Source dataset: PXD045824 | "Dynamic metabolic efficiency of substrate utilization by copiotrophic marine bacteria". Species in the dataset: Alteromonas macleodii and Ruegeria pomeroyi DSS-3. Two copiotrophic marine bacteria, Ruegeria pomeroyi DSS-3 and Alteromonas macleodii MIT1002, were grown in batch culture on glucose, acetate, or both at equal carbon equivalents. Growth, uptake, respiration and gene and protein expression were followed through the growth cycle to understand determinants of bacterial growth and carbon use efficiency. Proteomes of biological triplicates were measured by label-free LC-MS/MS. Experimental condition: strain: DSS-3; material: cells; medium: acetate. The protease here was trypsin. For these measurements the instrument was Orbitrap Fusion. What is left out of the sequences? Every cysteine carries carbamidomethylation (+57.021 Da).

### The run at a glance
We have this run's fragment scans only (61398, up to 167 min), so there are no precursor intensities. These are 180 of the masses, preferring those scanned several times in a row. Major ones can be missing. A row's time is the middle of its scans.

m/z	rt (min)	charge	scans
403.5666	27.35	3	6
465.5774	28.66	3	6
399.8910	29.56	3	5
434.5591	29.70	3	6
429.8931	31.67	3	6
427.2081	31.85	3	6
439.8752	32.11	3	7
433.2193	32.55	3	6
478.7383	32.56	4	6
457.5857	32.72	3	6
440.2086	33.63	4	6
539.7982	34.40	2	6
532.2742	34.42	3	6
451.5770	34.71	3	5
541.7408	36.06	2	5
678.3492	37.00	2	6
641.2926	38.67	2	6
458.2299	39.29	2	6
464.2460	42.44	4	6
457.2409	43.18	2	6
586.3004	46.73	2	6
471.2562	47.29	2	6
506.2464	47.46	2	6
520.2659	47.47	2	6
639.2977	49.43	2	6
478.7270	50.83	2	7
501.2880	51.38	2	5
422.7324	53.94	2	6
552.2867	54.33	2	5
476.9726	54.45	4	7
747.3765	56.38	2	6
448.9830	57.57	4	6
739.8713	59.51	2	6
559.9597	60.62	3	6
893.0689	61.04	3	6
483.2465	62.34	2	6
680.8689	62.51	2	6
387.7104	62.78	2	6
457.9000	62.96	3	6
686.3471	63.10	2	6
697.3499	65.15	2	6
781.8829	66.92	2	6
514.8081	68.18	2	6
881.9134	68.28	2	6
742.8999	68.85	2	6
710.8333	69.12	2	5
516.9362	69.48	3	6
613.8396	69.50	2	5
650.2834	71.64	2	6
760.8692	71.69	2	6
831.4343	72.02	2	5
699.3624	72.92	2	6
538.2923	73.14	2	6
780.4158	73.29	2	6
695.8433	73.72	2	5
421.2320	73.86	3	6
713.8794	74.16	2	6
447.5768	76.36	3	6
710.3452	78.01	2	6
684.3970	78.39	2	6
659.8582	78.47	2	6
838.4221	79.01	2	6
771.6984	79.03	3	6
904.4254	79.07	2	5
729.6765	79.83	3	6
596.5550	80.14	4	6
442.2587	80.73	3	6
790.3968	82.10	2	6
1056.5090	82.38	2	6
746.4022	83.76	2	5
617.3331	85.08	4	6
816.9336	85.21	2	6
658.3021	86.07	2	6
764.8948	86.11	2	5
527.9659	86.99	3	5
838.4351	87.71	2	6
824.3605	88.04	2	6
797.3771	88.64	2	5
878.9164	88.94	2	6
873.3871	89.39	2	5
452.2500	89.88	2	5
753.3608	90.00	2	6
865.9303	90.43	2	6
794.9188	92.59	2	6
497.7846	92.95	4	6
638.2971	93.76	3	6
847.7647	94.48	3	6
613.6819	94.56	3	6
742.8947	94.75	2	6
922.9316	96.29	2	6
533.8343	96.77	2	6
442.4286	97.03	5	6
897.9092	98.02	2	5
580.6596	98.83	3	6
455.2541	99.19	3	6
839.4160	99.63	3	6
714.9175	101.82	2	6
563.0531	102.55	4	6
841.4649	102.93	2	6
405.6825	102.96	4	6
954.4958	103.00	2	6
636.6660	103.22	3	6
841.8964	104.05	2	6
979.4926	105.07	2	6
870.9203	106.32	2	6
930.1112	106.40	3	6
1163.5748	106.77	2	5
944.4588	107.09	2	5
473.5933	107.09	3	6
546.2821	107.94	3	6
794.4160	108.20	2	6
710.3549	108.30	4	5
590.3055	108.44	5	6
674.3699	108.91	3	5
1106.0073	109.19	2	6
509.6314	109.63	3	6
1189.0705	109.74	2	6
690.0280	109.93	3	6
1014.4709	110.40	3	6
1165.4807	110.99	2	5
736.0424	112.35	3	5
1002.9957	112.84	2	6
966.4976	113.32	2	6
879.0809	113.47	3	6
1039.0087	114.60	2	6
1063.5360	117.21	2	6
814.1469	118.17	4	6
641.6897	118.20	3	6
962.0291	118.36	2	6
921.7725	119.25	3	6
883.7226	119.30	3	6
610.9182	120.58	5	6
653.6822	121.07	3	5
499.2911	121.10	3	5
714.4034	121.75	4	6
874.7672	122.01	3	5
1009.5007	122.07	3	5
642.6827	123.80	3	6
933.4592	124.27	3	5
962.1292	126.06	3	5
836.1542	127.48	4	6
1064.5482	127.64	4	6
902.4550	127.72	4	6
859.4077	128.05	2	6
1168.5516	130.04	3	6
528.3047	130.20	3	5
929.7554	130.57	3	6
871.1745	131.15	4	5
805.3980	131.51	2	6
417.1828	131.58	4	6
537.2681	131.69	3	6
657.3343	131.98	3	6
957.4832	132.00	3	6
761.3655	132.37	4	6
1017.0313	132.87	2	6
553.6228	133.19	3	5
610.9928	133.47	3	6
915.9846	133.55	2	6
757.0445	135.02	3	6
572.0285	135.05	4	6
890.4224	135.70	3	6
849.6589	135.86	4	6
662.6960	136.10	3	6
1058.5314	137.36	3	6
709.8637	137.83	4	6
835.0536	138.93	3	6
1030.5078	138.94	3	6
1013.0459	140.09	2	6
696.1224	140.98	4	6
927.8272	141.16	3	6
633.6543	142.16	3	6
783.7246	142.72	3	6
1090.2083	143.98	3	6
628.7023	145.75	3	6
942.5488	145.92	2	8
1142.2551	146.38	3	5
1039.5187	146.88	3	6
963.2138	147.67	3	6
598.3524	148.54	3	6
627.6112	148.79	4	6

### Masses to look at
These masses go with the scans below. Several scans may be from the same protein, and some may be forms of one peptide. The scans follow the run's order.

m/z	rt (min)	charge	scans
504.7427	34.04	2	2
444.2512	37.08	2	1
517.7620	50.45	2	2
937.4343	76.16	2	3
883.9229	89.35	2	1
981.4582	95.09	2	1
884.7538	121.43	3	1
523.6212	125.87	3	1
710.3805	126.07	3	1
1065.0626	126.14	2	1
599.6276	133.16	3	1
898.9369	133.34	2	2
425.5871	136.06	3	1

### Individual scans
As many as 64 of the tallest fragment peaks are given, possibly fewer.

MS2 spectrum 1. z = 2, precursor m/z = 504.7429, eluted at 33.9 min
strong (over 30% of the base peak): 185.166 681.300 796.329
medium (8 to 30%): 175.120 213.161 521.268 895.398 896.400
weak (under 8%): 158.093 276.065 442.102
Possible sequences:
#1 LVDCSATSR [almost certain]
From: DNA topoisomerase 4 subunit B (parE, Q5LU07)
Interpreted peaks:
ion	m/z
y1-NH3	158.093
y1	175.120
a2	185.166
b2	213.161
int DC	276.065
y5	521.268
y6	681.300
y7	796.329
y8	895.398

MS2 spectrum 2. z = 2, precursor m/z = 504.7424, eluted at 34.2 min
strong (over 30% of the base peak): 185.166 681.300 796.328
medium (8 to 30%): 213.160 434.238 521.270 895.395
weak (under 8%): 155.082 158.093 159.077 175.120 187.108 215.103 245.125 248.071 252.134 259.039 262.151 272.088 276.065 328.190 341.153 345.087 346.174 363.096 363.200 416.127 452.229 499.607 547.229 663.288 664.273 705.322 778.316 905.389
The same precursor as scan 1 and at about the same time. The peaks in common include that scan's b2, y1, y5, y6, y7 and y8.
Possible sequences:
#1 LVDCSATSR [almost certain]
From: DNA topoisomerase 4 subunit B (parE, Q5LU07)
Interpreted peaks:
ion	m/z
y1-NH3	158.093
int SA	159.077
y1	175.120
a2	185.166
int VD-CO	187.108
b2	213.160
int VD	215.103
y2-NH3	245.125
int CS	248.071
y5-H2O(2+)	252.134
y2	262.151
int DC	276.065
b3	328.190
y6(2+)	341.153
int DCS-H2O	345.087
y3-NH3	346.174
int DCS	363.096
y3	363.200
y4	434.238
y5	521.270
y6-H2O	663.288
y6-NH3	664.273
y6	681.300
y7-H2O	778.316
y7	796.328
y8	895.395

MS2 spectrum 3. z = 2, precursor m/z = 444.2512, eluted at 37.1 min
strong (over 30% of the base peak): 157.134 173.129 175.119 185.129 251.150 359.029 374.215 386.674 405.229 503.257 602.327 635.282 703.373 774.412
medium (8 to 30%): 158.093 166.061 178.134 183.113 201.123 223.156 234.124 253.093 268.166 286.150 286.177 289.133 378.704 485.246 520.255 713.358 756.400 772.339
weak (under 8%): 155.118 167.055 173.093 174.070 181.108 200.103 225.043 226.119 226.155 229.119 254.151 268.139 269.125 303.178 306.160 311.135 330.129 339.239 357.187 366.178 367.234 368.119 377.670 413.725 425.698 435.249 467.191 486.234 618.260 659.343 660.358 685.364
Possible sequences:
#1 LATVEAQR [almost certain]
From: DNA topoisomerase 4 subunit B (parE, Q5LU07)
Interpreted peaks:
ion	m/z
a2	157.134
y1-NH3	158.093
int AT	173.093
int TV-CO	173.129
y1	175.119
int TV-H2O	183.113
b2	185.129
int AQ	200.103
int TV	201.123
int VE	229.119
b3-H2O	268.166
y2-NH3	286.150
b3	286.177
y2	303.178
y3-NH3	357.187
b4-H2O	367.234
y3	374.215
y7-H2O(2+)	378.704
precursor-H2O(2+)	435.249
y4-H2O	485.246
y4-NH3	486.234
y4	503.257
y5	602.327
y6-H2O	685.364
y6	703.373
y7-H2O	756.400
y7	774.412
Likely co-fragmented peptide: LHDDVMR [z=2] - b2 251.150, y2 306.160, b3 366.178, y3 405.229, y4 520.255, y5 635.282, y6 772.339

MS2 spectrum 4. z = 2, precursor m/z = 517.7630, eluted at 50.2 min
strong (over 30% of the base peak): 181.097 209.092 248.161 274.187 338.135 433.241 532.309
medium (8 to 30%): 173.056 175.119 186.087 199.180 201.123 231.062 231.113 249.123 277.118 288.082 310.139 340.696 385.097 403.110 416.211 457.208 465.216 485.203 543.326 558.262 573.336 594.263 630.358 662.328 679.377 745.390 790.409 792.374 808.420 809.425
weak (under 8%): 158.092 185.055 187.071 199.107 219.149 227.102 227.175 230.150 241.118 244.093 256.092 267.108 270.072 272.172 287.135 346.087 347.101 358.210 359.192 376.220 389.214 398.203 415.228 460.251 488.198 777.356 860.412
Possible sequences:
#1 EPEFVGQTK [almost certain]
From: DNA topoisomerase 4 subunit B (parE, Q5LU07)
Interpreted peaks:
ion	m/z
a2	199.107
b2-H2O	209.092
b2	227.102
y2-H2O	230.150
y2	248.161
int GQT	287.135
b3-H2O	338.135
y3-H2O	358.210
y3-NH3	359.192
y3	376.220
y4-H2O	415.228
y4-NH3	416.211
y4	433.241
b4-H2O	485.203
y5	532.309
y6	679.377
y7-H2O	790.409
y7	808.420
Likely co-fragmented peptide: GDDDLGADVR [z=2] - b2 173.056, y1 175.119, y2 274.187, b3 288.082, y3 389.214, b4 403.110, y4 460.251, y6 630.358, y8 860.412

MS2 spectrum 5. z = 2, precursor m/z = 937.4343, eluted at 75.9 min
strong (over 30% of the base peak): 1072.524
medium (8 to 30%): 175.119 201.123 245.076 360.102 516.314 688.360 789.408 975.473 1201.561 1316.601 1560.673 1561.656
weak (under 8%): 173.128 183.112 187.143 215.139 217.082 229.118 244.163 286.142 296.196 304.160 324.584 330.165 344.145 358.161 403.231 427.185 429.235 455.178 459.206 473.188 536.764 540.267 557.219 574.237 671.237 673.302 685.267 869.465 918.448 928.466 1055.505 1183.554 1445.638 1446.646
Possible sequences:
#1 VTIDEDEPGETGDLVER [almost certain]
From: DNA topoisomerase 4 subunit B (parE, Q5LU07)
Interpreted peaks:
ion	m/z
a2	173.128
y1	175.119
b2-H2O	183.112
int TI-CO	187.143
b2	201.123
int TI	215.139
int DE-CO	217.082
int ID	229.118
int DE	245.076
int GDL	286.142
b3-H2O	296.196
y2	304.160
int TID	330.165
int IDE	358.161
int DED	360.102
y3	403.231
b4	429.235
int TIDE	459.206
int IDED	473.188
y4	516.314
y10(2+)	536.764
b5-H2O	540.267
int PGETGD	557.219
b6	673.302
y6	688.360
y7	789.408
y8	918.448
y9	975.473
y10-NH3	1055.505
y10	1072.524
y11-H2O	1183.554
y11	1201.561
y12	1316.601
y13	1445.638
y14	1560.673

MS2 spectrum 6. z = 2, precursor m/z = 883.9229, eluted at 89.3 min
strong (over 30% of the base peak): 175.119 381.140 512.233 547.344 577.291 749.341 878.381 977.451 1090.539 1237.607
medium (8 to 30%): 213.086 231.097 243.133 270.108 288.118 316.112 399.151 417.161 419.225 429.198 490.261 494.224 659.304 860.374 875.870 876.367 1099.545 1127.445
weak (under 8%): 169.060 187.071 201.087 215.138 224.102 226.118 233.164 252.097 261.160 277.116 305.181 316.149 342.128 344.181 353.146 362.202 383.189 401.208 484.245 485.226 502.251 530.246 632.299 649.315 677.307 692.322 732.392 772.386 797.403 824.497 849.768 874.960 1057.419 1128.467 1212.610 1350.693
Possible sequences:
#1 EGTELFIVEGDSAGGSAK [almost certain]
From: DNA topoisomerase 4 subunit B (parE, Q5LU07)
Interpreted peaks:
ion	m/z
b2-H2O	169.060
b2	187.071
int TE-H2O	213.086
int EL-CO	215.138
int TE	231.097
int LF-CO	233.164
int EL	243.133
int LF	261.160
b3-H2O	270.108
b3	288.118
y3	305.181
int TEL	344.181
y4	362.202
b4-H2O	399.151
y5-H2O	401.208
b4	417.161
y5	419.225
y6	490.261
a5	502.251
b5-H2O	512.233
b5	530.246
y7	577.291
a6	649.315
b6-H2O	659.304
b6	677.307
y8	692.322
y9	749.341
b7-H2O	772.386
y10-H2O	860.374
y10	878.381
y11	977.451
y12	1090.539
y13	1237.607
y14	1350.693

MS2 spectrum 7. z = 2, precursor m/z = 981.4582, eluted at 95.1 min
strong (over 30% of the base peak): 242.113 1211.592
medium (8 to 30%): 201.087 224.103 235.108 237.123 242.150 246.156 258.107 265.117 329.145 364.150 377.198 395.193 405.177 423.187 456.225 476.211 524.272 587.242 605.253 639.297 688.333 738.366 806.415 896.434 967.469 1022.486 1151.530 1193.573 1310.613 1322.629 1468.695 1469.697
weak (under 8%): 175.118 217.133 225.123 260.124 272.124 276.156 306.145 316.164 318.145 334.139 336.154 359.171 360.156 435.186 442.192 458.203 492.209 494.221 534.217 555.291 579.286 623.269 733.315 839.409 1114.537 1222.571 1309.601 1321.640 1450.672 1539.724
Possible sequences:
#1 ASTYAEQPFAGTVDFTEK [almost certain]
From: DNA topoisomerase 4 subunit B (parE, Q5LU07)
Interpreted peaks:
ion	m/z
int AE	201.087
int YA	235.108
int TY-CO	237.123
b3-H2O	242.113
int EQ	258.107
b3	260.124
int TY	265.117
y2	276.156
int PFA	316.164
int TYA-H2O	318.145
int AEQ	329.145
int TYA	336.154
int YAE	364.150
y3	377.198
a4	395.193
b4-H2O	405.177
b4	423.187
b5-H2O	476.211
int YAEQ	492.209
b5	494.221
y4	524.272
b6-H2O	605.253
b6	623.269
y5	639.297
b7-H2O	733.315
y6	738.366
y7	839.409
y8	896.434
y9	967.469
y10	1114.537
y11-H2O	1193.573
y11	1211.592
y12-H2O	1321.640
y12-NH3	1322.629
y13-H2O	1450.672
y13	1468.695
y13 isotope	1469.697
y14	1539.724
Likely co-fragmented peptide: LQFDM(ox)SAETDAGVAFDAR [z=2] - y1 175.118, b2 242.150, y2 246.156, y5 579.286, y8 806.415, y10 1022.486, y11 1151.530, y12 1222.571, y13 1309.601

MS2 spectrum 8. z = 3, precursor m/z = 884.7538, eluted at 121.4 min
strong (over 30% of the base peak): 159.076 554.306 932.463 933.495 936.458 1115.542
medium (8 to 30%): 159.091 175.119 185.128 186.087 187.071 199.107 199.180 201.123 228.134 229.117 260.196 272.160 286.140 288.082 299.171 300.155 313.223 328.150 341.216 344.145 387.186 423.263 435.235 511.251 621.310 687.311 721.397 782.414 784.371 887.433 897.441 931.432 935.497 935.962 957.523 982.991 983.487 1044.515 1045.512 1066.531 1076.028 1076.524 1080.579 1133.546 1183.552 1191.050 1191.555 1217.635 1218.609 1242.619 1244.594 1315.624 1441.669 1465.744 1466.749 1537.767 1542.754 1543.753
Possible sequences:
#1 SAIDDGETPTEATFHFPGGLADYLK [almost certain]
From: DNA topoisomerase 4 subunit B (parE, Q5LU07)
Interpreted peaks:
ion	m/z
b2	159.076
int GGL	228.134
y2	260.196
b3	272.160
int DDG	288.082
int GGLA	299.171
int AID	300.155
int ETP	328.150
int IDD	344.145
b4	387.186
y3	423.263
int PGGLAD	511.251
y17(2+)	932.463
y9	933.495
y18(2+)	982.991
y18(2+) isotope	983.487
y20(2+)	1076.028
y20(2+) isotope	1076.524
y10	1080.579
y21(2+)	1133.546
y22(2+)	1191.050
y22(2+) isotope	1191.555
y11	1217.635
y13	1465.744
y13 isotope	1466.749

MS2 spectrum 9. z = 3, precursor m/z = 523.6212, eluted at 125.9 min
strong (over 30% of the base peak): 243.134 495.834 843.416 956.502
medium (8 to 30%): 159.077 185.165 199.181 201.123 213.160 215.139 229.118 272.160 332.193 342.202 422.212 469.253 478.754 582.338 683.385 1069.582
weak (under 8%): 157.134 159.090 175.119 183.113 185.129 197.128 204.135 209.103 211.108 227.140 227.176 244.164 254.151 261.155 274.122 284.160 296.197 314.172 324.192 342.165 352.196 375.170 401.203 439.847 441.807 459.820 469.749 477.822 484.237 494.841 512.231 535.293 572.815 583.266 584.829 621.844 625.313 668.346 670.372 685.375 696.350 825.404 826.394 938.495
Possible sequences:
#1 SALEVILCTLHAGGK [almost certain]
From: DNA topoisomerase 4 subunit B (parE, Q5LU07)
Interpreted peaks:
ion	m/z
int AL-CO	157.134
b2	159.077
int AL	185.129
int VI-CO	185.165
int TL-H2O	197.128
int IL-CO	199.181
int EV-CO	201.123
y2	204.135
int HA	209.103
int EV-H2O	211.108
int VI	213.160
int TL	215.139
int IL	227.176
int EV	229.118
int LE	243.134
a3	244.164
b3-H2O	254.151
y3	261.155
b3	272.160
int LC	274.122
int ALE	314.172
int LEV-H2O	324.192
y4	332.193
int LEV	342.202
int TLH	352.196
int LCT	375.170
b4	401.203
y8(2+)	422.212
y5	469.253
y9-H2O(2+)	469.749
y9(2+)	478.754
int CTLH	512.231
y10(2+)	535.293
y6	582.338
y11(2+)	584.829
y7	683.385
y8-H2O	825.404
y8-NH3	826.394
y8	843.416
y9-H2O	938.495
y9	956.502
y10	1069.582

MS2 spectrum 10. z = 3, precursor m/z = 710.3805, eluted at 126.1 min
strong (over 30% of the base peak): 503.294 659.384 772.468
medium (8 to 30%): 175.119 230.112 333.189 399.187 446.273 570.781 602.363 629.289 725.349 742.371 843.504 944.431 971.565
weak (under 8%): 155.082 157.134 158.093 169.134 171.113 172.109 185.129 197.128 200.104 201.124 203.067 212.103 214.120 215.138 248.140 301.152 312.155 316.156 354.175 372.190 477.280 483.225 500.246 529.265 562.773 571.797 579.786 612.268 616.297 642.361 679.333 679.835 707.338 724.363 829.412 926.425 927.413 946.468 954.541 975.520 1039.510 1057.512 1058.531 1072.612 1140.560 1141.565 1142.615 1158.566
Possible sequences:
#1 LGSNQEISDLTQALGVGLGTR [almost certain]
From: DNA topoisomerase 4 subunit B (parE, Q5LU07)
Interpreted peaks:
ion	m/z
int AL-CO	157.134
y1-NH3	158.093
b2	171.113
int QA-CO	172.109
y1	175.119
int AL	185.129
int LT-H2O	197.128
int QA	200.104
int IS	201.124
int SD	203.067
int TQ-H2O	212.103
int GVG	214.120
int LT	215.138
int TQ	230.112
int TQA	301.152
y3	333.189
b4-H2O	354.175
b4	372.190
y4	446.273
y10-H2O(2+)	477.280
b5-NH3	483.225
b5	500.246
y5	503.294
y6	602.363
b6-NH3	612.268
b6	629.289
y7-NH3	642.361
y7	659.384
b7-H2O	724.363
b7-NH3	725.349
b7	742.371
y8	772.468
b8	829.412
y9	843.504
b9-H2O	926.425
b9-NH3	927.413
b9	944.431
y10-NH3	954.541
y10	971.565
b10-H2O	1039.510
b10	1057.512
y11	1072.612
b11-H2O	1140.560
b11-H2O isotope	1141.565
b11	1158.566

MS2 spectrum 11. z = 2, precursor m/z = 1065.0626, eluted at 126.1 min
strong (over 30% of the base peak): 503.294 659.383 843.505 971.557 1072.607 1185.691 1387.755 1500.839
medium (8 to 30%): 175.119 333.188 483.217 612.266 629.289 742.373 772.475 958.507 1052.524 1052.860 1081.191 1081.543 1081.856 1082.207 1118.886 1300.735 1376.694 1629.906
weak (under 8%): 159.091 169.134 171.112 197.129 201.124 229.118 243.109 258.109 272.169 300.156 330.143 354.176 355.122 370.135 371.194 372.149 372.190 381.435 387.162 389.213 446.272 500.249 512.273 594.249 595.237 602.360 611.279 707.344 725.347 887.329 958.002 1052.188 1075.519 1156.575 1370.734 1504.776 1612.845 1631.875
The same neutral mass as scan 10, at another charge and at about the same time. Shared peaks include that scan's y4, y5, y6, y7, y8, y9, y10 and y11.
Possible sequences:
#1 LGSNQEISDLTQALGVGLGTR [almost certain]
From: DNA topoisomerase 4 subunit B (parE, Q5LU07)
Interpreted peaks:
ion	m/z
b2	171.112
y1	175.119
int IS	201.124
int DL	229.118
int NQ	243.109
int QE	258.109
int SNQ	330.143
y3	333.188
b4-H2O	354.176
int QEI	371.194
int NQE	372.149
b4	372.190
int GSNQ	387.162
y4	446.272
b5-NH3	483.217
b5	500.249
y5	503.294
y6	602.360
b6-H2O	611.279
b6-NH3	612.266
b6	629.289
y7	659.383
b7-NH3	725.347
b7	742.373
y8	772.475
y9	843.505
y10	971.557
y11	1072.607
y12	1185.691
y13	1300.735
y14-NH3	1370.734
y14	1387.755
y15	1500.839
y16-NH3	1612.845
y16	1629.906

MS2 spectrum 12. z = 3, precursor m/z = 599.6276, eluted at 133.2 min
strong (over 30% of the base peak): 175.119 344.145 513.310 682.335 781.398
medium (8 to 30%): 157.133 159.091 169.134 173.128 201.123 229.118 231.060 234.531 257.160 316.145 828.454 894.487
Possible sequences:
#1 DDLLTGGCALVSCFIR [highly likely]
From: DNA topoisomerase 4 subunit B (parE, Q5LU07)
Interpreted peaks:
ion	m/z
y1	175.119
int DL-CO	201.123
int DL	229.118
b2	231.060
a3	316.145
b3	344.145
y5	682.335
y6	781.398
y7	894.487

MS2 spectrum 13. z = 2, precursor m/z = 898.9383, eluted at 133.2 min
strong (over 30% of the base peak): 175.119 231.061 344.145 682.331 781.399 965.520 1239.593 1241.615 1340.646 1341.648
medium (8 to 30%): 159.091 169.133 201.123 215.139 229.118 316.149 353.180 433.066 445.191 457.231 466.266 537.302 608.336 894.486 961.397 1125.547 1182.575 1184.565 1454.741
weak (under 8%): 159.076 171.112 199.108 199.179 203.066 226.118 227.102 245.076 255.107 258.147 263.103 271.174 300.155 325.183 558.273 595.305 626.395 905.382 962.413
The same neutral mass as scan 12, at another charge and at about the same time. Recurring here: that scan's b2, b3, y1, y5, y6 and y7.
Possible sequences:
#1 DDLLTGGCALVSCFIR [almost certain]
From: DNA topoisomerase 4 subunit B (parE, Q5LU07)
Interpreted peaks:
ion	m/z
int TG	159.076
y1	175.119
int DL-CO	201.123
a2	203.066
int LT	215.139
int DL	229.118
b2	231.061
y2-NH3	271.174
a3	316.149
b3	344.145
b4	457.231
b5	558.273
y4	595.305
y5	682.331
y6	781.399
y7	894.486
y8	965.520
y9	1125.547
y10	1182.575
b12-H2O	1184.565
y11	1239.593
y12	1340.646
y12 isotope	1341.648

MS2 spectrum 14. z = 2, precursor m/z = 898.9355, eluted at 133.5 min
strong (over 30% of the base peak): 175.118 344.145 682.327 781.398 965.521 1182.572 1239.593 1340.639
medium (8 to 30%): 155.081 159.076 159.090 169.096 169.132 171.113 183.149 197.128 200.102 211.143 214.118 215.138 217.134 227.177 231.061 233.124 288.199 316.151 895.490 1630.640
Same neutral mass as scan 12, at another charge and at about the same time. The peaks in common include scan 12's b2, b3, y1, y5 and y6.
Possible sequences:
#1 DDLLTGGCALVSCFIR [almost certain]
From: DNA topoisomerase 4 subunit B (parE, Q5LU07)
Interpreted peaks:
ion	m/z
int TG	159.076
y1	175.118
int LT-H2O	197.128
int LT	215.138
int LL	227.177
b2	231.061
y2	288.199
a3	316.151
b3	344.145
y5	682.327
y6	781.398
y8	965.521
y10	1182.572
y11	1239.593
y12	1340.639

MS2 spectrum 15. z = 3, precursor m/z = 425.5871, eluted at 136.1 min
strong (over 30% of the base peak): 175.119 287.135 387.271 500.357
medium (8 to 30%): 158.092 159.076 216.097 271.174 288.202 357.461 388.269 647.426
Possible sequences:
#1 SAGAILDFLVLR [almost certain]
From: DNA topoisomerase 4 subunit B (parE, Q5LU07)
Interpreted peaks:
ion	m/z
y1-NH3	158.092
b2	159.076
y1	175.119
b3	216.097
y2-NH3	271.174
b4	287.135
y2	288.202
y3	387.271
y4	500.357
y5	647.426

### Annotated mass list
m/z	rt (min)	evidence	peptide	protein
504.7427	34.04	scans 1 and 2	LVDCSATSR	parE
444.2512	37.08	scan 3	LATVEAQR	parE
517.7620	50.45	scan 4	EPEFVGQTK	parE
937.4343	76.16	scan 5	VTIDEDEPGETGDLVER	parE
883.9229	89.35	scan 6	EGTELFIVEGDSAGGSAK	parE
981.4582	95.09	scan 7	ASTYAEQPFAGTVDFTEK	parE
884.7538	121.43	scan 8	SAIDDGETPTEATFHFPGGLADYLK	parE
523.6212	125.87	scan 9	SALEVILCTLHAGGK	parE
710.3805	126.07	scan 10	LGSNQEISDLTQALGVGLGTR	parE
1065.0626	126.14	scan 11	LGSNQEISDLTQALGVGLGTR	parE
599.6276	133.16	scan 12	DDLLTGGCALVSCFIR	parE
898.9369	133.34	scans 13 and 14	DDLLTGGCALVSCFIR	parE
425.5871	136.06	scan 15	SAGAILDFLVLR	parE

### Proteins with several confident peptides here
- Scans 1, 2, 3, 4, 5, 6, 7, 8, 9, 10, 11, 12, 13, 14 and 15: 11 peptides of DNA topoisomerase 4 subunit B (parE, Q5LU07). These scans cover residues 98-112, 216-240, 246-263, 329-353, 356-363, 383-394, 422-448, 476-496 and 611-627 of its 652 residues.